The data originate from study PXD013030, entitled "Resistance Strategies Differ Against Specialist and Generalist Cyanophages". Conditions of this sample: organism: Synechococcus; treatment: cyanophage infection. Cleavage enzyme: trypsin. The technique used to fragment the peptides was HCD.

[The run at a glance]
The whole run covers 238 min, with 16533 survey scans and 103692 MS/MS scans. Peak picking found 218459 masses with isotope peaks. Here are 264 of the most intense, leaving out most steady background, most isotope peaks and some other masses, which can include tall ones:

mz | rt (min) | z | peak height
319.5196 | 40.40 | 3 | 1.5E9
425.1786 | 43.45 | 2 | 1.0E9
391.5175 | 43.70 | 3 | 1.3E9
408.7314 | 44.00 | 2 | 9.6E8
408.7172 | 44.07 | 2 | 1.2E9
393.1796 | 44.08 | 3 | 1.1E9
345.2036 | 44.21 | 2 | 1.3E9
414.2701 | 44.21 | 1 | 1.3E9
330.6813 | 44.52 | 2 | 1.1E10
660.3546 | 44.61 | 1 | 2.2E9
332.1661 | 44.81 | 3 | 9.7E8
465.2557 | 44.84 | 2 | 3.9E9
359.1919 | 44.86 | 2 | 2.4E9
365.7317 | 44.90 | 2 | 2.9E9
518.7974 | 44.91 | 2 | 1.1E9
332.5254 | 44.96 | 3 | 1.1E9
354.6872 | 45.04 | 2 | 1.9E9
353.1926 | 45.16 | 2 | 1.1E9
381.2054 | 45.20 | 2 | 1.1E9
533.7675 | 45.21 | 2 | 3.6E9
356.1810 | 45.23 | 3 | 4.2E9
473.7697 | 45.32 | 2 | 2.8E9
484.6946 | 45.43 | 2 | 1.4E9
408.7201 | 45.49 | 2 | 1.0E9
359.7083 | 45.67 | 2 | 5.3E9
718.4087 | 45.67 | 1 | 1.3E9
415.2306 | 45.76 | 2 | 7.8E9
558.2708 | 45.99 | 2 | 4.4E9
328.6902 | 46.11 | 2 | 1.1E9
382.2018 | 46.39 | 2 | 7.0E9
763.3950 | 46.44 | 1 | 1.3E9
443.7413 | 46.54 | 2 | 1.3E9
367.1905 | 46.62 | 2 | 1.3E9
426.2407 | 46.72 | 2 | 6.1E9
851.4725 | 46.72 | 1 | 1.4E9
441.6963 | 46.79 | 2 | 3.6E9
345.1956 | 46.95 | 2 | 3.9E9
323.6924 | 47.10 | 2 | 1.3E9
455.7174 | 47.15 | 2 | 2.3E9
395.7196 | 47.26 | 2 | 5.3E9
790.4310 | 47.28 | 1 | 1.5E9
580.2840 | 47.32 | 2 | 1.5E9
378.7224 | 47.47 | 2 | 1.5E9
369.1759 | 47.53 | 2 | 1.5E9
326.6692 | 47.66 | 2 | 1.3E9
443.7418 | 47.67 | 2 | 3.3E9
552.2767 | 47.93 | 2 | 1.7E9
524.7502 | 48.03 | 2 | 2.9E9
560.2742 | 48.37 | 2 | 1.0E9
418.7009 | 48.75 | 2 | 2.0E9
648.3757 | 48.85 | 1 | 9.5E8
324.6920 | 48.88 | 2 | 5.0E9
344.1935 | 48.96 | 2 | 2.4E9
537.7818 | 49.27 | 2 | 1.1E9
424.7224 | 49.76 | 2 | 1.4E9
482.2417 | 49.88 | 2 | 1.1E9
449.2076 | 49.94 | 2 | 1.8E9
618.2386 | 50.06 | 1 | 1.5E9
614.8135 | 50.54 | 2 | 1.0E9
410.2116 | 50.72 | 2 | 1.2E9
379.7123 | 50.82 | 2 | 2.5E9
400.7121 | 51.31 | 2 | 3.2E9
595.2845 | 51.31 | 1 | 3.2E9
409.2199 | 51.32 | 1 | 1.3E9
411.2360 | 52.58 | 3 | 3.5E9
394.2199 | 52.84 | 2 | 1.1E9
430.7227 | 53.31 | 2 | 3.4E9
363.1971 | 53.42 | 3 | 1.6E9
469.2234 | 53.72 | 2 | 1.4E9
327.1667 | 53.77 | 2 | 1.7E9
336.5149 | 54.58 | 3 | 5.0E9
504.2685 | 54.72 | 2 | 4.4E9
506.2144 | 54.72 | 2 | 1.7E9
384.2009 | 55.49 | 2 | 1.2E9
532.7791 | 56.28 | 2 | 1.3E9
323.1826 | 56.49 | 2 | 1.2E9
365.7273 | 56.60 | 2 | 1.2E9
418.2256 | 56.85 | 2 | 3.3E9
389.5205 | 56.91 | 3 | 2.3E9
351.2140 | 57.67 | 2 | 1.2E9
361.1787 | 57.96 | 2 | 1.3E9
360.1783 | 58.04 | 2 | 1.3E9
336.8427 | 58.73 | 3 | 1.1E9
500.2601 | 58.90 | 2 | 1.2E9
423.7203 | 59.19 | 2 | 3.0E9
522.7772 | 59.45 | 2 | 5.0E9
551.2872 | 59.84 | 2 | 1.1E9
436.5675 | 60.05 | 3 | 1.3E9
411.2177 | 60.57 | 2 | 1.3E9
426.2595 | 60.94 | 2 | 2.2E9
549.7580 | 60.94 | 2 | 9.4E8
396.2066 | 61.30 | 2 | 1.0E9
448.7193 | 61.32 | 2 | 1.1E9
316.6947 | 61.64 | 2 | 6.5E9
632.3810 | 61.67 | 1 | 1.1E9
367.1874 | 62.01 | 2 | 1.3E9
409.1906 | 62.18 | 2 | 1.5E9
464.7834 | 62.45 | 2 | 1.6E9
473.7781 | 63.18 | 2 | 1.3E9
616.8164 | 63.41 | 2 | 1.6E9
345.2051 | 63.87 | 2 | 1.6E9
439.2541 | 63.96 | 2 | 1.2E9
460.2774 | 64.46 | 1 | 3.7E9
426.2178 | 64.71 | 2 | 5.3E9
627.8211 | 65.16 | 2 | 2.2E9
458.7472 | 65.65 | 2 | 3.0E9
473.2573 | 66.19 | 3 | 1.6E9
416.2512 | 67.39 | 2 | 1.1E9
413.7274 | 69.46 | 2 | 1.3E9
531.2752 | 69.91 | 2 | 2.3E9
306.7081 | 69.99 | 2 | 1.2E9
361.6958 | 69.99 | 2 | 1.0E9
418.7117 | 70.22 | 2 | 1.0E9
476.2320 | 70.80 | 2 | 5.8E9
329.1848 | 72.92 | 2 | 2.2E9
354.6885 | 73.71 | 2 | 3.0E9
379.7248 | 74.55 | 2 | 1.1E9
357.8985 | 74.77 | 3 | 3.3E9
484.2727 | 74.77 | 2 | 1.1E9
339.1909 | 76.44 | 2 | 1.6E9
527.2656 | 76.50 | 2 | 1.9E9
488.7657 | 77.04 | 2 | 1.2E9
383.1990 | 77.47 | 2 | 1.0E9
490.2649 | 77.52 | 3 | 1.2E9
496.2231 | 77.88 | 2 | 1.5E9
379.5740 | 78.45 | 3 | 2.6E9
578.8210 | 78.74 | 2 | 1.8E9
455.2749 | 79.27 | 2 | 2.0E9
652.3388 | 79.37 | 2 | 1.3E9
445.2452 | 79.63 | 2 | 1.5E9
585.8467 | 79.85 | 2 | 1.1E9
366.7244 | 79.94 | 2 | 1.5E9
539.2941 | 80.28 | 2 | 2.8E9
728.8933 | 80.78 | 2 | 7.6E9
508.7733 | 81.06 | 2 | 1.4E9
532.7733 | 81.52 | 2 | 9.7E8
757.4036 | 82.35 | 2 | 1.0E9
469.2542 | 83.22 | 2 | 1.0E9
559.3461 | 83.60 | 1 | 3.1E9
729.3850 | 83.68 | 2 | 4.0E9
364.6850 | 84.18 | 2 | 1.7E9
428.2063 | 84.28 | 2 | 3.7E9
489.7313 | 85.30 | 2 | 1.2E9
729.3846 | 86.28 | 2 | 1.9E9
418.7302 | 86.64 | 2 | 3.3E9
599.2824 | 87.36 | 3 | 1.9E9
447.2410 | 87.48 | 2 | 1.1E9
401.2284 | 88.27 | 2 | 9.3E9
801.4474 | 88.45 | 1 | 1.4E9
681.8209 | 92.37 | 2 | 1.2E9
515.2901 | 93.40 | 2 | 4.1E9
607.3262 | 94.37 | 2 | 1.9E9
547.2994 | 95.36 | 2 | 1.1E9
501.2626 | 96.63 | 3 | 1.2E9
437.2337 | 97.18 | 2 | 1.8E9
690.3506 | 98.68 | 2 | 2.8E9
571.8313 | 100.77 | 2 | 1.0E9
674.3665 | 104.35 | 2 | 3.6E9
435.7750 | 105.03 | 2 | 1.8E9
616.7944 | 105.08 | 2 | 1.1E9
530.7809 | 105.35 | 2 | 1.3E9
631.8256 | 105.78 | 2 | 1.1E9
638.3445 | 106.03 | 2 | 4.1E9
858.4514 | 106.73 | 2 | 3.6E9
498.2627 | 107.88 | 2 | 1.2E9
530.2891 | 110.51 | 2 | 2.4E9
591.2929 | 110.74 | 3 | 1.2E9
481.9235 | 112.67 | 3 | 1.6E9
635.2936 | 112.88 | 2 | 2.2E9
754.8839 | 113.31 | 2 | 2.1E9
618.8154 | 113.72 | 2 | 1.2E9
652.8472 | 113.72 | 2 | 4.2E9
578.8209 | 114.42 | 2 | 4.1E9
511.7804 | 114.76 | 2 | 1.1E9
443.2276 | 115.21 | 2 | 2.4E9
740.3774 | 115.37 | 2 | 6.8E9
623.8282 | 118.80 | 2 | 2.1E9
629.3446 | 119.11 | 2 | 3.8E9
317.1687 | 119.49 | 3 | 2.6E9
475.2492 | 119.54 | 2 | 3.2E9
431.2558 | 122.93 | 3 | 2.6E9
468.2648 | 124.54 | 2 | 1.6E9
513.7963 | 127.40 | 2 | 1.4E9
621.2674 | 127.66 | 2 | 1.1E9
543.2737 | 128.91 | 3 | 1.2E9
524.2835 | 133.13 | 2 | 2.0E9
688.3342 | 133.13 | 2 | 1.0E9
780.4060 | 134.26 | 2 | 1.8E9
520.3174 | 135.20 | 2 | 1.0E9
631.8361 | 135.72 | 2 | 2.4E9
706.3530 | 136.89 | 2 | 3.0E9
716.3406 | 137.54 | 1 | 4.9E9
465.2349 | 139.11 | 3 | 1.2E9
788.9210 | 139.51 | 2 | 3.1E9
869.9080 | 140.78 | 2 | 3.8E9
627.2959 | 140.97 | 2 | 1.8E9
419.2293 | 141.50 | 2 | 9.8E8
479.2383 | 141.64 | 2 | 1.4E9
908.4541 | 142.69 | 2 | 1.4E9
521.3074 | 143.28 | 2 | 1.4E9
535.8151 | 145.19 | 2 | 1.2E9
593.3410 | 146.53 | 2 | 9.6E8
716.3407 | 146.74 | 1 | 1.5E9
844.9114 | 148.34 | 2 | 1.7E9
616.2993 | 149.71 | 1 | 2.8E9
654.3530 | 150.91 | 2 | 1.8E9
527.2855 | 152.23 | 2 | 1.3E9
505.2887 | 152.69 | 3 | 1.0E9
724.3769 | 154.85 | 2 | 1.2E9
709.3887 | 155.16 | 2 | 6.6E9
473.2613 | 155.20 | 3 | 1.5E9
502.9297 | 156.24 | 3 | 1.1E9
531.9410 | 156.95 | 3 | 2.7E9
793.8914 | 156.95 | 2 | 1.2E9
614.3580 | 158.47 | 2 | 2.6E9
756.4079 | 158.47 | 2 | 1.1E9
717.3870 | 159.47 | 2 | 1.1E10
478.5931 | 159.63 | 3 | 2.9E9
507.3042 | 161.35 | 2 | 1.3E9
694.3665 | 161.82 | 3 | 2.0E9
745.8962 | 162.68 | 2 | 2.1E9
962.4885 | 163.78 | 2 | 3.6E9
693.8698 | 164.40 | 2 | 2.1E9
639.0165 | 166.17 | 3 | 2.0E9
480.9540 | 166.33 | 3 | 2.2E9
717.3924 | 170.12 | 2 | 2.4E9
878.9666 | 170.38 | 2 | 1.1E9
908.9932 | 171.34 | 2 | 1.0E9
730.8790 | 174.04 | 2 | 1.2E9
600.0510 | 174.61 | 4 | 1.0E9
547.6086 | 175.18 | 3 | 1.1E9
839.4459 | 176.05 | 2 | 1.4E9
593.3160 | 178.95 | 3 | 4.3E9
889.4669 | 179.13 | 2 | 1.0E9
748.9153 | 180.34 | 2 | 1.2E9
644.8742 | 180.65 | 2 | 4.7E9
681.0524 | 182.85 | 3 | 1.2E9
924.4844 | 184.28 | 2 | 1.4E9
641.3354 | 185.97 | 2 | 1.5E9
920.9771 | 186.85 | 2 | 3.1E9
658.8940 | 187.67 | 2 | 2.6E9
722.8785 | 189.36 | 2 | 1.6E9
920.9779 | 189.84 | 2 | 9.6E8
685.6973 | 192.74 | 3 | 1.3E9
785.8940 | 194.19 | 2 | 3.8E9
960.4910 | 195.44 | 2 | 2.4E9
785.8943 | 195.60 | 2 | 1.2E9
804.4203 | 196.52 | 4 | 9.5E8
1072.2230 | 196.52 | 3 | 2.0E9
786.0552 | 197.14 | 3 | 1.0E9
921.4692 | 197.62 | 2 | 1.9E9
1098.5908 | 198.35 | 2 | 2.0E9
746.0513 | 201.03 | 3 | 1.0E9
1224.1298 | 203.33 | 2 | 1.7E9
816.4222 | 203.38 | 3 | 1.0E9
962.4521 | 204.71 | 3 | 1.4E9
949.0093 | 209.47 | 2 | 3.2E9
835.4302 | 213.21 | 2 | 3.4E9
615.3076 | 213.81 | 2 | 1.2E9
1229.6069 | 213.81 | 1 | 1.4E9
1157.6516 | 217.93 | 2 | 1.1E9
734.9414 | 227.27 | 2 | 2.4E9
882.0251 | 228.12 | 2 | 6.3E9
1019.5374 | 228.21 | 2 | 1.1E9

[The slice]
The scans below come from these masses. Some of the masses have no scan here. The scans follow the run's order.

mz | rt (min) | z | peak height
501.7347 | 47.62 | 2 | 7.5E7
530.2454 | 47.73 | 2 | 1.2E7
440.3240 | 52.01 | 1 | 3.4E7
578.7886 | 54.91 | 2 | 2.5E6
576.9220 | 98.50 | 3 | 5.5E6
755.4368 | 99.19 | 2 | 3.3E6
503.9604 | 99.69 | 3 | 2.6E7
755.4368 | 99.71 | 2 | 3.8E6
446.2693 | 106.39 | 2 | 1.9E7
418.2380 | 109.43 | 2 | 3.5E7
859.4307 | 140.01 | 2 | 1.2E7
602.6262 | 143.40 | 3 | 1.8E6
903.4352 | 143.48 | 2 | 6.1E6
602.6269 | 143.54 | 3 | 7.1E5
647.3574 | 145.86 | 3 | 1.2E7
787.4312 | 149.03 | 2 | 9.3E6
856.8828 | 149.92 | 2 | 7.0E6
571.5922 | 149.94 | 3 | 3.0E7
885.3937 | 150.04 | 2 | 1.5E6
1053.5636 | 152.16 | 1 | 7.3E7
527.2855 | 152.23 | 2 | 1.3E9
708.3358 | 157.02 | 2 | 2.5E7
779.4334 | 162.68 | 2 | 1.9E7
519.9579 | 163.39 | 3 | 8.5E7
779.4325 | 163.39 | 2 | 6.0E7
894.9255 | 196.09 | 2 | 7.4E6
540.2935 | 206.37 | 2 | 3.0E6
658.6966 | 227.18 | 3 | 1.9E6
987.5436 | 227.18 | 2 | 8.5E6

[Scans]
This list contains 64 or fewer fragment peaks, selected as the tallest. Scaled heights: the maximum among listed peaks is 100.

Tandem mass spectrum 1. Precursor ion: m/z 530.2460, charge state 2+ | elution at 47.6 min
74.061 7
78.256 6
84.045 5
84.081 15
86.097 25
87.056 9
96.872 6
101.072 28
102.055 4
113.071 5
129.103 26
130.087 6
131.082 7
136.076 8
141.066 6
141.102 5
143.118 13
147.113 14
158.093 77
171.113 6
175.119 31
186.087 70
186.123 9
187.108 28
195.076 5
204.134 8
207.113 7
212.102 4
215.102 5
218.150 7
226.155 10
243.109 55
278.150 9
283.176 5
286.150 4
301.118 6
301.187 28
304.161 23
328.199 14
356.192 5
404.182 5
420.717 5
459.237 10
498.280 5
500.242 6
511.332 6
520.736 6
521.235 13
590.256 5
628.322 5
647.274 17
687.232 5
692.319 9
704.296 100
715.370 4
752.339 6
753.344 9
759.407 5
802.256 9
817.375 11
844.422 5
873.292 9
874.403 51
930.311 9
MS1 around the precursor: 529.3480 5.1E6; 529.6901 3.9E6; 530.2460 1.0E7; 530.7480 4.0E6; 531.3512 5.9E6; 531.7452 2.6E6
Best match: [Carbamidomethyl]-GAGIGGGNDER (outside chance); alternatively [Carbamidomethyl]-GAGLGGGNDER (outside chance)
Mass alone cannot separate the I and L versions.
Fragment assignments (top candidate):
mz,ion
84.045,imm. E-H2O
86.097,imm. L/I
87.056,a1
102.055,imm. E
143.118,int(GI-CO)
158.093,a2
171.113,int(GI)
175.119,y1
186.087,b2
243.109,b3
286.150,y2-H2O
304.161,y2
328.199,a4
356.192,b4
521.235,prec-H2O++
590.256,y5
647.274,y6
704.296,y7
817.375,y8
874.403,y9

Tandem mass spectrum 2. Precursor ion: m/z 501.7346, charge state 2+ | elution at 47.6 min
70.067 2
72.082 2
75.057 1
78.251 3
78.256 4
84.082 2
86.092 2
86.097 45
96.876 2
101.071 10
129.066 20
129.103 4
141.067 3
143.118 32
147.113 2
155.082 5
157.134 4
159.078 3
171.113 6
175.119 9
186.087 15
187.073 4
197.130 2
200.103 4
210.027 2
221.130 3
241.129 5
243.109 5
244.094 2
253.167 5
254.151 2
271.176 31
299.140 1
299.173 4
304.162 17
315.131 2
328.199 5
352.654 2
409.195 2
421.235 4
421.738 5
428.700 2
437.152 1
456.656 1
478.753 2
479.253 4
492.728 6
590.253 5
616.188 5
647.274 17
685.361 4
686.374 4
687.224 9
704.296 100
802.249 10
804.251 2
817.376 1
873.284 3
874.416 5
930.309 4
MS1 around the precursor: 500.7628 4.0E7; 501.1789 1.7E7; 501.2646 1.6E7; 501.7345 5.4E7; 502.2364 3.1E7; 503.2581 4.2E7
Best match: GAGIGGGNDER (uncertain); alternatively GAGLGGGNDER (uncertain)
Mass alone cannot separate the I and L versions.
Fragment assignments (top candidate):
mz,ion
86.097,imm. L/I
101.071,a2
129.066,b2
143.118,int(GI-CO)
171.113,int(GI)
175.119,y1
186.087,b3
271.176,a4
299.173,b4
304.162,y2
352.654,y7++
409.195,y8++
428.700,y9-H2O++
492.728,prec-H2O++
590.253,y5
647.274,y6
704.296,y7
817.376,y8

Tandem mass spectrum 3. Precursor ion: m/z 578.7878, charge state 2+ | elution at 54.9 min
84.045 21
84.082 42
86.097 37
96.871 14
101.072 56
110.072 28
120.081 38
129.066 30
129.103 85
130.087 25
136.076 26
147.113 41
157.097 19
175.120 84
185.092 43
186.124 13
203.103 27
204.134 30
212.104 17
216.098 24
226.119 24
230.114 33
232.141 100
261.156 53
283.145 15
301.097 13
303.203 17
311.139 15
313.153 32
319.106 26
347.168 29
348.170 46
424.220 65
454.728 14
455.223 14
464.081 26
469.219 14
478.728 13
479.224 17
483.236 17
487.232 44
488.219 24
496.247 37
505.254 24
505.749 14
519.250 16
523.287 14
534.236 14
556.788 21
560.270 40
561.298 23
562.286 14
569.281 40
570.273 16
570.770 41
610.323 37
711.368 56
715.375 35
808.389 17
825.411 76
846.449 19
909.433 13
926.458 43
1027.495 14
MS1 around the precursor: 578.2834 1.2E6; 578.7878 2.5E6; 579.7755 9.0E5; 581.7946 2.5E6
Best match: GATTNTSVYGGK selected as M+1 (secure)
Fragment assignments:
mz,ion
84.082,imm. K-NH3
101.072,a2
129.066,b2
129.103,y1-H2O
130.087,y1-NH3
136.076,imm. Y
147.113,y1
186.124,y2-H2O
204.134,y2
212.104,b3-H2O
230.114,b3
261.156,y3
313.153,b4-H2O
424.220,y4
454.728,y9-H2O++
455.223,y9-NH3++
505.254,y10-H2O++
523.287,y5
569.281,prec-H2O++
610.323,y6
711.368,y7
808.389,y8-NH3
825.411,y8
909.433,y9-NH3
926.458,y9

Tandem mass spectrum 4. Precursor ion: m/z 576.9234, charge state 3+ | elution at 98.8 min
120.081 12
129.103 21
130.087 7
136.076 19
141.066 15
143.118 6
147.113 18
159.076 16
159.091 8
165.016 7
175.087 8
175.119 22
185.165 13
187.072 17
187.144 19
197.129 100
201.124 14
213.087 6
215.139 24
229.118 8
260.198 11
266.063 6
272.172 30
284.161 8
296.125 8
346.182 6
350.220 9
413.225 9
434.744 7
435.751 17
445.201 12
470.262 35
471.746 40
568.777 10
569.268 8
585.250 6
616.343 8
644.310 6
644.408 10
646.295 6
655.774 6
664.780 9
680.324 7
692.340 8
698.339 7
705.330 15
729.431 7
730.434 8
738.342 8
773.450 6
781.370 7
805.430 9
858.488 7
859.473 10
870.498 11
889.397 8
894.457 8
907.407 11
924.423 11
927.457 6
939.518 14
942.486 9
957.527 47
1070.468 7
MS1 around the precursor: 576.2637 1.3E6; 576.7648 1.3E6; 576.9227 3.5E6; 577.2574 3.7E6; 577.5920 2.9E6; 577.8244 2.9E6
Best match: GETLEEYW[Oxidation]EYTHR (probable)
Fragment assignments:
mz,ion
136.076,imm. Y
159.076,a2
159.091,imm. W
175.119,y1
187.072,b2
413.225,y3
445.201,y6-H2O++
655.774,y9-H2O++
664.780,y9++
705.330,y5
889.397,y6-H2O
907.407,y6
1070.468,y7

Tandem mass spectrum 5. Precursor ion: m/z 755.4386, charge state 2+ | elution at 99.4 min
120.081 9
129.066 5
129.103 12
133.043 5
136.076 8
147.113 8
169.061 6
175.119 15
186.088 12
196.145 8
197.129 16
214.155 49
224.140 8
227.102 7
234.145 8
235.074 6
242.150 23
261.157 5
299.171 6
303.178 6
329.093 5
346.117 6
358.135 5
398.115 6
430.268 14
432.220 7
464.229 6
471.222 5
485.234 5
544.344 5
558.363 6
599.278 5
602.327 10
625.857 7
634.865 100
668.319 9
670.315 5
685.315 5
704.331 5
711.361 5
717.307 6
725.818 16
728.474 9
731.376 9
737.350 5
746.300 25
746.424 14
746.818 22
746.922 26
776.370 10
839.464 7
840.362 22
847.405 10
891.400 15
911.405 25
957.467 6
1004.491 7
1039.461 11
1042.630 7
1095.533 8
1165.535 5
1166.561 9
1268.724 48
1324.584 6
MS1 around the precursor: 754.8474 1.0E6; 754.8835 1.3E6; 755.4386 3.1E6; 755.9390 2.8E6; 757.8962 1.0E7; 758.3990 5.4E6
Best match: QIPEGSGIGIKPVSK (secure)
Fragment assignments:
mz,ion
129.103,y1-H2O
147.113,y1
197.129,int(PV)
214.155,a2
224.140,b2-H2O
227.102,int(PE)
234.145,y2
242.150,b2
430.268,y4
558.363,y5
625.857,y13-H2O++
634.865,y13++
728.474,y7
746.922,prec-NH3++
1042.630,y11
1268.724,y13

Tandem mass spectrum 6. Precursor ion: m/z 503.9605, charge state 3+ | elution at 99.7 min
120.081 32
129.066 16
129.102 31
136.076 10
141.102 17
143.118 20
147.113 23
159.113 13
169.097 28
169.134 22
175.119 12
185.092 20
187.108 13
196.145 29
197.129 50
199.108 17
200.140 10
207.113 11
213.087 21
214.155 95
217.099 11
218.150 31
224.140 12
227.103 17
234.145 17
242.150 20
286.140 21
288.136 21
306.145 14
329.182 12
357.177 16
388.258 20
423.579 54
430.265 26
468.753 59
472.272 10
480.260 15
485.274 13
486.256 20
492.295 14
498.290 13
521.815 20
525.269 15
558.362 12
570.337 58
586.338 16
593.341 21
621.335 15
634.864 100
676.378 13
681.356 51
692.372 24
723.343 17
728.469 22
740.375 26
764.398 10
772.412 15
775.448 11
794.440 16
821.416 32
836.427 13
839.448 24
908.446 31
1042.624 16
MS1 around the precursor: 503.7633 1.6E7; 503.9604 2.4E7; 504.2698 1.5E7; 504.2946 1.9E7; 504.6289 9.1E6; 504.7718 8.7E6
Same neutral mass as scan 5, at another charge and at about the same time. Shared peaks include scan 5's b2, y1, y2, y4, y5, y7, y11 and y13++.
Best match: QIPEGSGIGIKPVSK (secure)
Fragment assignments:
mz,ion
129.102,y1-H2O
147.113,y1
214.155,a2
224.140,b2-H2O
234.145,y2
242.150,b2
423.579,y13+++
430.265,y4
521.815,y11++
525.269,b5
558.362,y5
586.338,y12++
634.864,y13++
728.469,y7
764.398,b8-H2O
821.416,b9-H2O
1042.624,y11
Probable co-eluting peptide: APVM[Oxidation]LAAYR (2+), giving b2 169.097, y1 175.119, y4 480.260, y5 593.341, y6 740.375, y7 839.448

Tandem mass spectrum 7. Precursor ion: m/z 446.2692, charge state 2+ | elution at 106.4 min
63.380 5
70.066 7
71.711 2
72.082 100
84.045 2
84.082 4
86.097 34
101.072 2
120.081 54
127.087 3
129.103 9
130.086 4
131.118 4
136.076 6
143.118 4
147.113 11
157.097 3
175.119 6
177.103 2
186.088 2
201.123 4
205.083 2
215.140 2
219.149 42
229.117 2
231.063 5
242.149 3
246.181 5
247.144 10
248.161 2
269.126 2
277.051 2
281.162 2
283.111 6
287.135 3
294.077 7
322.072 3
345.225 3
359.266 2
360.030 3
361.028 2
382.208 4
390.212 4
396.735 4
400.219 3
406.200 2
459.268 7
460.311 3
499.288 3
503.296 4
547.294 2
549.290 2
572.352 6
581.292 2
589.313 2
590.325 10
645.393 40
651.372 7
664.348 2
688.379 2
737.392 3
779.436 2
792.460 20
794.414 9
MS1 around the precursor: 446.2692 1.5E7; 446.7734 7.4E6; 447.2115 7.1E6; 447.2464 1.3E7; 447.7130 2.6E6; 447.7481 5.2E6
Best match: VFGQTLVK (secure)
Fragment assignments:
mz,ion
72.082,imm. V
84.045,imm. Q-NH3
84.082,imm. K-NH3
86.097,imm. L/I
101.072,imm. Q
120.081,imm. F
129.103,y1-H2O
130.086,y1-NH3
147.113,y1
186.088,int(GQ)
215.140,int(TL)
219.149,a2
246.181,y2
247.144,b2
269.126,int(GQT-H2O)
287.135,int(GQT)
359.266,y3
396.735,y7++
400.219,int(GQTL)
460.311,y4
645.393,y6
792.460,y7
Probable co-eluting peptide: VGFSITNR (2+), giving b2 157.097, y1 175.119, y3 390.212, y4 503.296, y5 590.325, y6 737.392, y7 794.414

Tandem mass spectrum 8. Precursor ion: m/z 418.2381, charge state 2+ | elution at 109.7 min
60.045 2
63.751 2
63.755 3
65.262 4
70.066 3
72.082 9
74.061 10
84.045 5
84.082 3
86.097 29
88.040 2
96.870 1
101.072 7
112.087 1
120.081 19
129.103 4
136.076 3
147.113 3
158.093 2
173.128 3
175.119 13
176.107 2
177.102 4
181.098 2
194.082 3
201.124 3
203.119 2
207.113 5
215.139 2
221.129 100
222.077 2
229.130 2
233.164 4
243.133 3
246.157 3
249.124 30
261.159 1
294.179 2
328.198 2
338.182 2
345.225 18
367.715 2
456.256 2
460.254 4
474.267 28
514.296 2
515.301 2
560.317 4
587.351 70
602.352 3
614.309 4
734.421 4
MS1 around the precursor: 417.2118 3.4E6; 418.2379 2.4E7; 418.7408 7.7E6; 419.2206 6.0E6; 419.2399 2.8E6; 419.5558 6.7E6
Best match: TFLEVAR (secure)
Fragment assignments:
mz,ion
72.082,imm. V
74.061,a1
84.045,imm. E-H2O
86.097,imm. L/I
112.087,imm. R-NH3
120.081,imm. F
158.093,y1-NH3
175.119,y1
215.139,int(LE-CO)
221.129,a2
229.130,y2-NH3
233.164,int(FL-CO)
243.133,int(LE)
246.157,y2
249.124,b2
261.159,int(FL)
294.179,y5++
328.198,y3-NH3
345.225,y3
367.715,y6++
456.256,y4-H2O
474.267,y4
587.351,y5
734.421,y6

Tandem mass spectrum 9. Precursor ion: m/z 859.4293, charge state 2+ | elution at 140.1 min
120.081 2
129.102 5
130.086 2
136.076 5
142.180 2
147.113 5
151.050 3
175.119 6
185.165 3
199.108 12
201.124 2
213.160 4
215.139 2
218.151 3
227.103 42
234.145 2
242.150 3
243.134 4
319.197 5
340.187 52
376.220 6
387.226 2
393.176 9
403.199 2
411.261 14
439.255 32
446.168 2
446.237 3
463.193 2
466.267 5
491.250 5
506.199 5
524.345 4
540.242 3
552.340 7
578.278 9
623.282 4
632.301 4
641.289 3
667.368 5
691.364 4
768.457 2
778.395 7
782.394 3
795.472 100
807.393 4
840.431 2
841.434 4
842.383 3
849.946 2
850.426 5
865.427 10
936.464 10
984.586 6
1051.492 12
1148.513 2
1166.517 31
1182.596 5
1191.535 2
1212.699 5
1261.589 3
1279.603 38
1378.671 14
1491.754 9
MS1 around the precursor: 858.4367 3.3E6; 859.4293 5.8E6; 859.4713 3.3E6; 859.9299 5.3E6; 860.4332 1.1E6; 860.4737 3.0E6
Best match: PELVIDDASSLSDTQK (secure)
Fragment assignments:
mz,ion
129.102,y1-H2O
130.086,y1-NH3
147.113,y1
185.165,int(LV-CO)
199.108,a2
201.124,int(SL)
213.160,int(LV)
215.139,int(EL-CO)
227.103,b2
243.134,int(EL)
340.187,b3
376.220,y3
411.261,a4
439.255,b4
491.250,y4
524.345,a5
552.340,b5
578.278,y5
667.368,b6
691.364,y6
778.395,y7
782.394,b7
850.426,prec-H2O++
865.427,y8
936.464,y9
1051.492,y10
1148.513,y11-H2O
1166.517,y11
1261.589,y12-H2O
1279.603,y12
1378.671,y13
1491.754,y14

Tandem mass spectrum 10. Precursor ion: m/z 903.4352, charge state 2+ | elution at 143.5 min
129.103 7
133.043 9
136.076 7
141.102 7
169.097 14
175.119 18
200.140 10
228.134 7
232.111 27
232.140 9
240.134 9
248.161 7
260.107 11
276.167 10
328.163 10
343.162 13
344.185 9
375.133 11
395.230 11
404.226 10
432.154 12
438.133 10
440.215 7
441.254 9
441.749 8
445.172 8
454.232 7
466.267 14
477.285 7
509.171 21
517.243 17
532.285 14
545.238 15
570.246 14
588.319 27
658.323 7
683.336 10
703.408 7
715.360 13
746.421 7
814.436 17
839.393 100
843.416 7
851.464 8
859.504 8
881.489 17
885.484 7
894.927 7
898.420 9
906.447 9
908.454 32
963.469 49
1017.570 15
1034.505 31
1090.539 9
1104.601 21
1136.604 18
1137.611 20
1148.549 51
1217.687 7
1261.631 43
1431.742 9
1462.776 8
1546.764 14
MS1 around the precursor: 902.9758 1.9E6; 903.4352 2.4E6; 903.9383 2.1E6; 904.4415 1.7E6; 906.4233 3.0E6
Best match: C[Carbamidomethyl]VDGLLNAGC[Carbamidomethyl]TLQQTR (secure)
Fragment assignments:
mz,ion
133.043,a1
175.119,y1
232.111,a2
260.107,b2
276.167,y2
375.133,b3
404.226,y3
432.154,b4
517.243,a5
532.285,y4
545.238,b5
658.323,b6
746.421,y6
894.927,prec-NH3++
906.447,y7
963.469,y8
1034.505,y9
1148.549,y10
1261.631,y11
1431.742,y13
1546.764,y14

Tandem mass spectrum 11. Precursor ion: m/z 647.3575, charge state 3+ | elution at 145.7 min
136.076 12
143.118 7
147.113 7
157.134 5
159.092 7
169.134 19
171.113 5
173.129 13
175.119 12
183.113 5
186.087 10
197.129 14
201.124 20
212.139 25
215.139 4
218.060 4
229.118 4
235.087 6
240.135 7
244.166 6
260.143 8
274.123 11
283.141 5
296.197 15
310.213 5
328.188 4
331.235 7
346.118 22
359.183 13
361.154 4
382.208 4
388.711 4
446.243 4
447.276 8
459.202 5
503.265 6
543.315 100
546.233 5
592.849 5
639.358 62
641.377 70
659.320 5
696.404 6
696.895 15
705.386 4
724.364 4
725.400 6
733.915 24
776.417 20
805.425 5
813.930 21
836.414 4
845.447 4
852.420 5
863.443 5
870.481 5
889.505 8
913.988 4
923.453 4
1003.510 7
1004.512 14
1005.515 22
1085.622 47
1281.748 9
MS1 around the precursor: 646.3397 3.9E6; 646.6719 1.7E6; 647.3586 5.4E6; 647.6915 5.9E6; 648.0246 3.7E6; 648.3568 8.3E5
Best match: LSLC[Carbamidomethyl]GQPVPVLHPGPVNR (secure)
Fragment assignments:
mz,ion
169.134,int(PV-CO)
173.129,a2
175.119,y1
183.113,b2-H2O
186.087,int(GQ)
197.129,int(PV)
201.124,b2
218.060,int(C[Carbamidomethyl]G)
274.123,int(LC[Carbamidomethyl])
283.141,int(GQP)
296.197,b3-H2O
310.213,int(PVL)
346.118,int(C[Carbamidomethyl]GQ)
361.154,int(SLC[Carbamidomethyl])
382.208,int(GQPV)
388.711,y7++
459.202,int(LC[Carbamidomethyl]GQ)
543.315,y10++
592.849,y11++
639.358,y6
641.377,y12++
659.320,b6
696.895,y13-NH3++
725.400,y14-NH3++
733.915,y14++
776.417,y7
805.425,y15-NH3++
813.930,y15++
870.481,y16++
889.505,y8
913.988,y17++
1085.622,y10
1281.748,y12

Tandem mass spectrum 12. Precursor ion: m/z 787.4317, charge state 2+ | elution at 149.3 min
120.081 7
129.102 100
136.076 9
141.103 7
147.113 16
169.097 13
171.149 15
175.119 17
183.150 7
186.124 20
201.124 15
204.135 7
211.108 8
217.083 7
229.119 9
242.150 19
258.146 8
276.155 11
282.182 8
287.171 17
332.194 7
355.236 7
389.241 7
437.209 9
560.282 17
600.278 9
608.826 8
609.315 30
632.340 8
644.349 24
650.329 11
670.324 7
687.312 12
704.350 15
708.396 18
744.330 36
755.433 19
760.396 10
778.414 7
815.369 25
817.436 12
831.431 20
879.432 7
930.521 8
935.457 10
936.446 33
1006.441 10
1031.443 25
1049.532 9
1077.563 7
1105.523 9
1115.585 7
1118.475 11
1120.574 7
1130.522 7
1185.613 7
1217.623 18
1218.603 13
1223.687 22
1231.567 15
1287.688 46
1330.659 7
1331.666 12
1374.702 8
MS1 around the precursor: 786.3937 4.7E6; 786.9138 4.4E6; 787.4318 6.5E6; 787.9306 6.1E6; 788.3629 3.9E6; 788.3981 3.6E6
Best match: TGKPLM[Oxidation]IIAEDIEK (secure)
Fragment assignments:
mz,ion
129.102,y1-H2O
147.113,y1
258.146,y2-H2O
276.155,y2
287.171,b3
389.241,y3
644.349,b6
687.312,y6-NH3
704.350,y6
708.396,y12++
755.433,prec-CH4SO++
778.414,prec-H2O++
817.436,y7
930.521,y8
1077.563,y9
1185.613,b11
1223.687,y11-CH4SO
1287.688,y11

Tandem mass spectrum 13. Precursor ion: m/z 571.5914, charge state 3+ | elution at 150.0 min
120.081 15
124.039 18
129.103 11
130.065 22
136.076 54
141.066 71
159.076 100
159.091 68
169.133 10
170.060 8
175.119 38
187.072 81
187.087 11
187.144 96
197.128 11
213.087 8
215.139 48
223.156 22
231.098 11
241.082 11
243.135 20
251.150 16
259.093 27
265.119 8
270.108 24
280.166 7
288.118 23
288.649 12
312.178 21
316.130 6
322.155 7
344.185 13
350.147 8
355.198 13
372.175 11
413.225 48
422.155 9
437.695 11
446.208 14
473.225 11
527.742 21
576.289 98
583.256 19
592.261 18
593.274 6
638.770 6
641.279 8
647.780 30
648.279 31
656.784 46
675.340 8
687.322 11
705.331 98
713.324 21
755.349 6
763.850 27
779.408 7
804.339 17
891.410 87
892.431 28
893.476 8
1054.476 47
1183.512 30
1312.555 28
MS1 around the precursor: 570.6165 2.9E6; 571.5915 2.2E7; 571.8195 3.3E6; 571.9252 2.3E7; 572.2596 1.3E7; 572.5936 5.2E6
Relative to scan 4, this peptide measures about 16.00 Da lighter. Recurring here: that scan's b2, y1, y3 and y5. Shifted by that mass, divided by the ion's charge: scan 4's y6 to 891.410, y7 to 1054.476, y9++ to 656.784.
Best match: GETLEEYWEYTHR (secure)
Fragment assignments:
mz,ion
136.076,imm. Y
159.076,a2
159.091,imm. W
175.119,y1
187.072,b2
187.144,int(TL-CO)
197.128,int(TL-H2O)
213.087,int(ET-H2O)
215.139,int(TL)
231.098,int(ET)
241.082,int(EE-H2O)
243.135,int(LE)
259.093,int(EE)
265.119,int(YT)
270.108,b3-H2O
288.118,b3
288.649,y4++
312.178,y2
316.130,int(WE)
322.155,int(YW-CO)
350.147,int(YW)
372.175,int(LEE)
413.225,y3
422.155,int(EEY)
437.695,y6-NH3++
446.208,y6++
473.225,int(ETLE)
527.742,y7++
576.289,y4
583.256,y8-H2O++
592.261,y8++
641.279,b6-H2O
647.780,y9-H2O++
648.279,y9-H2O++ isotope
656.784,y9++
687.322,y5-H2O
705.331,y5
713.324,y10++
763.850,y11++
804.339,b7-H2O
891.410,y6
1054.476,y7
1183.512,y8
1312.555,y9

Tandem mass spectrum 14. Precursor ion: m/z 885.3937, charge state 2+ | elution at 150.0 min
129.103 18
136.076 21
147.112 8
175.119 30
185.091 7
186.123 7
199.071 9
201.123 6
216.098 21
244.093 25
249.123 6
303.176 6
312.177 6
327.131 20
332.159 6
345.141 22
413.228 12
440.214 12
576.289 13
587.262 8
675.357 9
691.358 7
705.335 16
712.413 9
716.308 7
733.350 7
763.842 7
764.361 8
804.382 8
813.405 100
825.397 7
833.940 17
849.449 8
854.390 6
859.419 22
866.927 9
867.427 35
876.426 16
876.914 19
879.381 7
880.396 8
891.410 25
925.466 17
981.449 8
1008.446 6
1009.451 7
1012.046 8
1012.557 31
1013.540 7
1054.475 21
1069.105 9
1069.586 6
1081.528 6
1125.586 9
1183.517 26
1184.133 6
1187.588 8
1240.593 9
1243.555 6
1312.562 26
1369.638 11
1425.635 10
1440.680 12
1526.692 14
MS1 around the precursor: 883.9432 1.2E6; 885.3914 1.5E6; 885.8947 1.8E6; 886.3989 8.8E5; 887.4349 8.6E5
Relative to scan 13, this peptide measures about 57.02 Da heavier. Shared peaks include that scan's y3, y4, y5, y6, y7, y8, y9 and y11++. Shifted by that mass: that scan's b2 to 244.093, b3 to 345.141.
Best match: [Carbamidomethyl]-GETLEEYWEYTHR (favoured)
Fragment assignments:
mz,ion
136.076,imm. Y
175.119,y1
216.098,a2
244.093,b2
312.177,y2
327.131,b3-H2O
345.141,b3
413.228,y3
440.214,b4-H2O
576.289,y4
587.262,b5
705.335,y5
716.308,b6
763.842,y11++
879.381,b7
891.410,y6
1054.475,y7
1183.517,y8
1312.562,y9
1425.635,y10
1526.692,y11

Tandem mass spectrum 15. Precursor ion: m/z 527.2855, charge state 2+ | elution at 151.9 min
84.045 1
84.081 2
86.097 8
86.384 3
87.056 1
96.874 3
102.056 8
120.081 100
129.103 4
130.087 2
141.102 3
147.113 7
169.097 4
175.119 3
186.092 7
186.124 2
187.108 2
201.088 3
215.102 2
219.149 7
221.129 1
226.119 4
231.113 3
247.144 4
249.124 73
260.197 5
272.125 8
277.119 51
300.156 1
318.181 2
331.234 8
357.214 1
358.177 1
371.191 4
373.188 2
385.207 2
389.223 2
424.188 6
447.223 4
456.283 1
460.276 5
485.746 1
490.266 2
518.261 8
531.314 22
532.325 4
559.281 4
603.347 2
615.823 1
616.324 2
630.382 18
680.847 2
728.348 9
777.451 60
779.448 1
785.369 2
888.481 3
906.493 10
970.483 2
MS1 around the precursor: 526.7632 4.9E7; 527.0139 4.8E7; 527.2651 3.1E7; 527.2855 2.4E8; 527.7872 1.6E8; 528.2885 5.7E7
Best match: FEFVAEAIK (secure)
Fragment assignments:
mz,ion
84.045,imm. E-H2O
84.081,imm. K-NH3
86.097,imm. L/I
102.056,imm. E
120.081,imm. F
129.103,y1-H2O
130.087,y1-NH3
147.113,y1
201.088,int(AE)
219.149,int(FV-CO)
247.144,int(FV)
249.124,a2
260.197,y2
272.125,int(AEA)
277.119,b2
300.156,int(VAE)
318.181,int(FVA)
331.234,y3
371.191,int(VAEA)
385.207,int(AEAI)
424.188,b3
447.223,int(EFVA)
460.276,y4
531.314,y5
630.382,y6
777.451,y7
888.481,y8-H2O
906.493,y8

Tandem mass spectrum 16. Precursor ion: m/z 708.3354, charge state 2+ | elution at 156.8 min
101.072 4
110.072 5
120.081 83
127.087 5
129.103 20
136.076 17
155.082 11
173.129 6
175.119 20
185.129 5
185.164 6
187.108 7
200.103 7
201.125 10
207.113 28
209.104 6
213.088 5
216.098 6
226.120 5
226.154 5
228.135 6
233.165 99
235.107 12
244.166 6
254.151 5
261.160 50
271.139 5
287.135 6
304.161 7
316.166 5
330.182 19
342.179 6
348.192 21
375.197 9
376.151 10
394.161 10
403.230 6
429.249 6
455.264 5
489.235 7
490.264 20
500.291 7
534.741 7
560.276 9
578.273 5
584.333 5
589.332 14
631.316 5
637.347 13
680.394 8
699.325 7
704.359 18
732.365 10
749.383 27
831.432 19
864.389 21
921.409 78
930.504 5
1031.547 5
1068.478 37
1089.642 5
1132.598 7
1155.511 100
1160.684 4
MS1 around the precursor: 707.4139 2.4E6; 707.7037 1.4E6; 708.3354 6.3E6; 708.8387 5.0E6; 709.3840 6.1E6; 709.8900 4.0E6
Best match: FLSFGC[Carbamidomethyl]DVSVER (secure)
Fragment assignments:
mz,ion
120.081,imm. F
173.129,int(LS-CO)
175.119,y1
187.108,int(VS)
201.125,int(LS)
207.113,int(SF-CO)
233.165,a2
235.107,int(SF)
261.160,b2
287.135,y2-NH3
304.161,y2
330.182,b3-H2O
348.192,b3
403.230,y3
490.264,y4
534.741,y9++
589.332,y5
699.325,prec-H2O++
704.359,y6
864.389,y7
921.409,y8
1068.478,y9
1155.511,y10

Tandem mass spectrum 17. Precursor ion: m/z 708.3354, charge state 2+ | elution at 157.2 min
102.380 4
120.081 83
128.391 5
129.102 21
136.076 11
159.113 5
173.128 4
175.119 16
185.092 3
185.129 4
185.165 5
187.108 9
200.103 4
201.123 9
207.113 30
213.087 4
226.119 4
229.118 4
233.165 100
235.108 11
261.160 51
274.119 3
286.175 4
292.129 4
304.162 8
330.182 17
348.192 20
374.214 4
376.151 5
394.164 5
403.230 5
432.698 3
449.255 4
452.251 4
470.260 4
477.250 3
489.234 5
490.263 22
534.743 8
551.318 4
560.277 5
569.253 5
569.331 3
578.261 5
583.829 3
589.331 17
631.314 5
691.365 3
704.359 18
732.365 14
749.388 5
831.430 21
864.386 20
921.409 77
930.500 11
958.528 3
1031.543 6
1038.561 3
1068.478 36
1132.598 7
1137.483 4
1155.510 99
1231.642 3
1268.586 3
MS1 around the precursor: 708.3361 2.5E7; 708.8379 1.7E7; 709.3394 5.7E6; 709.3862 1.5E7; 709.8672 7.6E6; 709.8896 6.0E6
Same precursor as scan 16 and at about the same time. The peaks in common include that scan's y4, y5, y6, y7, y8, y9, y9++ and y10.
Best match: FLSFGC[Carbamidomethyl]DVSVER (secure)
Fragment assignments:
mz,ion
120.081,imm. F
159.113,int(VS-CO)
173.128,int(LS-CO)
175.119,y1
187.108,int(VS)
201.123,int(LS)
207.113,int(SF-CO)
229.118,int(VE)
233.165,a2
235.108,int(SF)
261.160,b2
274.119,int(SFG-H2O)
286.175,int(VSV)
292.129,int(SFG)
304.162,y2
330.182,b3-H2O
348.192,b3
403.230,y3
432.698,y7++
477.250,b4-H2O
490.263,y4
534.743,y9++
569.253,y10-H2O++
578.261,y10++
589.331,y5
704.359,y6
864.386,y7
921.409,y8
1068.478,y9
1155.510,y10
1268.586,y11

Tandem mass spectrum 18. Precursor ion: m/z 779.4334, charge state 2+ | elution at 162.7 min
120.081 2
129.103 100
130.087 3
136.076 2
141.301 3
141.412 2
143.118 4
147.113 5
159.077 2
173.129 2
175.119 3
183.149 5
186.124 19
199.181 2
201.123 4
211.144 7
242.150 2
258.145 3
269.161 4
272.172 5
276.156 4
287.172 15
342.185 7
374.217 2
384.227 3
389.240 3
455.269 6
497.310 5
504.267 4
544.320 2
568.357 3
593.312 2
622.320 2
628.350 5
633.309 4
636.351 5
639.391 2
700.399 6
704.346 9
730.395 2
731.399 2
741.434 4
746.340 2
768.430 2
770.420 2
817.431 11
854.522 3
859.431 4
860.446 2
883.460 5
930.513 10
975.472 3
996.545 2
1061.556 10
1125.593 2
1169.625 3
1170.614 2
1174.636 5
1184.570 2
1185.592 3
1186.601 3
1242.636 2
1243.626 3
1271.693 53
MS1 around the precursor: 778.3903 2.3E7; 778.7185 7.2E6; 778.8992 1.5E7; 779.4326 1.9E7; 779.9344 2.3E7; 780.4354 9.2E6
Relative to scan 12, this peptide measures about 16.00 Da lighter. Recurring here: that scan's b3, y1, y2, y3, y6, y7 and y8. Moved by the same mass, divided by the ion's charge: that scan's b6 to 628.350, b11 to 1169.625, y9 to 1061.556, y11 to 1271.693, y12++ to 700.399.
Best match: TGKPLMIIAEDIEK (secure)
Fragment assignments:
mz,ion
129.103,y1-H2O
130.087,y1-NH3
147.113,y1
159.077,b2
183.149,int(PL-CO)
186.124,int(GK)
211.144,int(PL)
258.145,y2-H2O
269.161,b3-H2O
276.156,y2
287.172,b3
342.185,int(PLM)
384.227,b4
389.240,y3
455.269,int(PLMI)
497.310,b5
504.267,y4
568.357,int(PLMII)
628.350,b6
633.309,y5
636.351,y11++
639.391,int(PLMIIA)
700.399,y12++
704.346,y6
741.434,b7
817.431,y7
854.522,b8
930.513,y8
1061.556,y9
1169.625,b11
1174.636,y10
1271.693,y11

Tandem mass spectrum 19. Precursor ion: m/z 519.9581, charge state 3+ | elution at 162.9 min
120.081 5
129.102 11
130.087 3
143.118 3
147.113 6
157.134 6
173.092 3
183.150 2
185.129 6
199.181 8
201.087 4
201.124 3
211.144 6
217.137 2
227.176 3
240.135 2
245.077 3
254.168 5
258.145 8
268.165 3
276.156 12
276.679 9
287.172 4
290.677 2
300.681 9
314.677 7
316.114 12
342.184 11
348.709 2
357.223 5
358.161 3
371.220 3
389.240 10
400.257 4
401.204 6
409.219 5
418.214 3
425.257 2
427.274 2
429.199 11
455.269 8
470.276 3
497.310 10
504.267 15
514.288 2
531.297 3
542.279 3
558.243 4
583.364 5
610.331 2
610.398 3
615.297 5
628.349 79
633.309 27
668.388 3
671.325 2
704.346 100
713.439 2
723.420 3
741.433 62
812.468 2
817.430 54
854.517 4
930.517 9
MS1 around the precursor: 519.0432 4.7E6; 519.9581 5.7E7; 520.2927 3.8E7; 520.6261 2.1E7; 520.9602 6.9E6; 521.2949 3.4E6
The same neutral mass as scan 18, at another charge and at about the same time. Recurring here: that scan's y1, y2, y3, y4, y5, y6, y7 and y8.
Best match: TGKPLMIIAEDIEK (secure)
Fragment assignments:
mz,ion
129.102,y1-H2O
130.087,y1-NH3
147.113,y1
157.134,int(IA-CO)
173.092,int(AE-CO)
183.150,int(PL-CO)
185.129,int(IA)
199.181,int(II-CO)
201.087,int(AE)
211.144,int(PL)
227.176,int(II)
245.077,int(ED)
258.145,y2-H2O
276.156,y2
287.172,b3
314.677,b6++
316.114,int(AED)
342.184,int(PLM)
358.161,int(EDI)
371.220,b7++
389.240,y3
409.219,y7++
429.199,int(IAED)
455.269,int(PLMI)
470.276,int(KPLM)
497.310,b5
504.267,y4
615.297,y5-H2O
628.349,b6
633.309,y5
704.346,y6
713.439,a7
723.420,b7-H2O
741.433,b7
817.430,y7
854.517,b8
930.517,y8

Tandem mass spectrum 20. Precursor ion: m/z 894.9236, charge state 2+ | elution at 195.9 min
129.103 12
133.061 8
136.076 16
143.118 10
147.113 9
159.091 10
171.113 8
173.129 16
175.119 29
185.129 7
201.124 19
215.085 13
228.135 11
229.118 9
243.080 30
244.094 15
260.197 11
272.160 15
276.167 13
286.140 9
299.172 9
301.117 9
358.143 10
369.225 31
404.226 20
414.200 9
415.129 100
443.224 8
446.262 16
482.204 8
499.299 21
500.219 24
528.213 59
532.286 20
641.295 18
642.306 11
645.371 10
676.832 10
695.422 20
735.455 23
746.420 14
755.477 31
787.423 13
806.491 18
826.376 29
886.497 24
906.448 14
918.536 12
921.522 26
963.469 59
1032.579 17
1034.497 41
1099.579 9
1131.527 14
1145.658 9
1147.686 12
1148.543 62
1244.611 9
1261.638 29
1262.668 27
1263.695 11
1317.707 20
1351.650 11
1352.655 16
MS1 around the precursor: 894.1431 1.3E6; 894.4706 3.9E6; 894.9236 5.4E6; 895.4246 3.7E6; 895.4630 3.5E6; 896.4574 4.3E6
Relative to scan 10, this peptide measures about 17.02 Da lighter. Shared peaks include that scan's y3, y4, y6, y7, y8, y9, y10 and y11. Shifted by that mass: that scan's b2 to 243.080, b4 to 415.129, b5 to 528.213, b6 to 641.295.
Best match: C[Pyro-carbamidomethyl]VDGLLNAGC[Carbamidomethyl]TLQQTR (favoured)
Fragment assignments:
mz,ion
143.118,int(GL-CO)
171.113,int(GL)
175.119,y1
215.085,a2
228.135,int(LN)
243.080,b2
276.167,y2
286.140,int(DGL)
299.172,int(LNA)
404.226,y3
415.129,b4
500.219,a5
528.213,b5
532.286,y4
641.295,b6
645.371,y5
746.420,y6
826.376,b8
906.448,y7
963.469,y8
1034.497,y9
1131.527,y10-NH3
1148.543,y10
1244.611,y11-NH3
1261.638,y11

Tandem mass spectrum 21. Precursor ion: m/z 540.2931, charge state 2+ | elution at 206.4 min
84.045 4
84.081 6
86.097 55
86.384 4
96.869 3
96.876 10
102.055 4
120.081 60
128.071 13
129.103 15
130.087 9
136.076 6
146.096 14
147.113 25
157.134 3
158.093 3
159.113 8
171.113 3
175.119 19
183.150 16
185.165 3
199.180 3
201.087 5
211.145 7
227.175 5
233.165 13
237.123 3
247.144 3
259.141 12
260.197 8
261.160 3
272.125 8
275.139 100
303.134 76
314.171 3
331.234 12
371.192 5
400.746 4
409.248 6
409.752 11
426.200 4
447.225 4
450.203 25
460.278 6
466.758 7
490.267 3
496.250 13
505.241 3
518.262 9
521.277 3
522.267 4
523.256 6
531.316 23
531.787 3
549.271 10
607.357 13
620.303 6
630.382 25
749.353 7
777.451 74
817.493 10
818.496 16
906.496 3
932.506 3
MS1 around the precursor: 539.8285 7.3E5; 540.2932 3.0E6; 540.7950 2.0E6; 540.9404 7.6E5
Compared with scan 15, this peptide measures about 26.02 Da heavier. Shared peaks include scan 15's y1, y2, y3, y4, y5, y6, y7 and y8. Shifted by that mass: that scan's b2 to 303.134, b3 to 450.203.
Best match: [Delta:H(2)C(2)]-FEFVAEAIK (favoured)
Fragment assignments:
mz,ion
84.045,imm. E-H2O
84.081,imm. K-NH3
86.097,imm. L/I
102.055,imm. E
120.081,imm. F
129.103,y1-H2O
130.087,y1-NH3
146.096,a1
147.113,y1
171.113,int(VA)
201.087,int(AE)
247.144,int(FV)
260.197,y2
272.125,int(AEA)
275.139,a2
303.134,b2
314.171,int(EAI)
331.234,y3
371.192,int(VAEA)
447.225,int(EFVA)
450.203,b3
460.278,y4
521.277,a4
531.316,y5
549.271,b4
620.303,b5
630.382,y6
749.353,b6
777.451,y7
906.496,y8

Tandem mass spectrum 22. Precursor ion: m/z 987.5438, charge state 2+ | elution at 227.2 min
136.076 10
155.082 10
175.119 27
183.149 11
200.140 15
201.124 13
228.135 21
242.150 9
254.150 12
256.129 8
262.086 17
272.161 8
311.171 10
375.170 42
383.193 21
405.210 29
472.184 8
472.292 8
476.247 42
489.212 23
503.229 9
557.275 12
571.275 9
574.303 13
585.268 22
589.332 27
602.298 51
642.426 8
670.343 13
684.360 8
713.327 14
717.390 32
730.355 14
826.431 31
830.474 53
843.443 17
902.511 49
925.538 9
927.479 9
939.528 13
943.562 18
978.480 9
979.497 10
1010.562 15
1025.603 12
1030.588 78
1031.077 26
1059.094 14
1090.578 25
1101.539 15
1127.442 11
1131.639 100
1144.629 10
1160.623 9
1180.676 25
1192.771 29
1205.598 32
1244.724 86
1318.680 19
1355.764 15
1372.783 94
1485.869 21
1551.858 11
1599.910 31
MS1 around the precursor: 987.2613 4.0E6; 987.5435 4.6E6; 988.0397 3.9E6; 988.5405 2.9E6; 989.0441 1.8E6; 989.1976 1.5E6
Best match: NLM[Oxidation]NLQLTSILQLATER (secure)
Fragment assignments:
mz,ion
175.119,y1
200.140,a2
201.124,int(SI)
228.135,b2
242.150,int(LQ)
262.086,int(M[Oxidation]N)
311.171,b3-CH4SO
375.170,b3
405.210,y3
472.184,b4-NH3
476.247,y4
489.212,b4
503.229,int(M[Oxidation]NLQ)
574.303,a5
585.268,b5-NH3
589.332,y5
602.298,b5
713.327,b6-NH3
717.390,y6
730.355,b6
830.474,y7
843.443,b7
943.562,y8
1030.588,y9
1131.639,y10
1244.724,y11
1355.764,y12-NH3
1372.783,y12
1485.869,y13
1551.858,b14-H2O
1599.910,y14

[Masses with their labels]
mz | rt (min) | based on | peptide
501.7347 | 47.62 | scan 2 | GAGIGGGNDER (I or L uncertain)
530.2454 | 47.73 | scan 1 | [Carbamidomethyl]-GAGIGGGNDER (only a guess)
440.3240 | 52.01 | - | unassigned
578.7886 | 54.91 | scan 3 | GATTNTSVYGGK selected as M+1
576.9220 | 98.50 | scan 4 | GETLEEYW[Oxidation]EYTHR
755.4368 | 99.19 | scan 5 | QIPEGSGIGIKPVSK
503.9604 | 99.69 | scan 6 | QIPEGSGIGIKPVSK
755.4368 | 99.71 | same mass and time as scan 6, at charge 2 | QIPEGSGIGIKPVSK
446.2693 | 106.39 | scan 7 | VFGQTLVK
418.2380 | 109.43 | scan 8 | TFLEVAR
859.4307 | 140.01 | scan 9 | PELVIDDASSLSDTQK
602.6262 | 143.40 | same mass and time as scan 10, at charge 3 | C[Carbamidomethyl]VDGLLNAGC[Carbamidomethyl]TLQQTR
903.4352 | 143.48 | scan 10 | C[Carbamidomethyl]VDGLLNAGC[Carbamidomethyl]TLQQTR
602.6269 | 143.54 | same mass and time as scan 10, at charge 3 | C[Carbamidomethyl]VDGLLNAGC[Carbamidomethyl]TLQQTR
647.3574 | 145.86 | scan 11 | LSLC[Carbamidomethyl]GQPVPVLHPGPVNR
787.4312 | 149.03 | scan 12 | TGKPLM[Oxidation]IIAEDIEK
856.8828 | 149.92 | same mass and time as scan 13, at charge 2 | GETLEEYWEYTHR
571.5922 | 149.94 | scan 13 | GETLEEYWEYTHR
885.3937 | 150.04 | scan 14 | [Carbamidomethyl]-GETLEEYWEYTHR (uncertain)
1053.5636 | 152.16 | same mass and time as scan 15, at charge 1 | FEFVAEAIK
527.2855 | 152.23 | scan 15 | FEFVAEAIK
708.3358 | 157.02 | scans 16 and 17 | FLSFGC[Carbamidomethyl]DVSVER
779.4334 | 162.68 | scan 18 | TGKPLMIIAEDIEK
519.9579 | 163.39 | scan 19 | TGKPLMIIAEDIEK
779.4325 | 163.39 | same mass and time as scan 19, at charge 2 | TGKPLMIIAEDIEK
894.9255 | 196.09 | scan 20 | C[Pyro-carbamidomethyl]VDGLLNAGC[Carbamidomethyl]TLQQTR (uncertain)
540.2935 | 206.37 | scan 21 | [Delta:H(2)C(2)]-FEFVAEAIK (uncertain)
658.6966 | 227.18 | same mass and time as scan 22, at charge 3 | NLM[Oxidation]NLQLTSILQLATER
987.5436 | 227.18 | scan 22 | NLM[Oxidation]NLQLTSILQLATER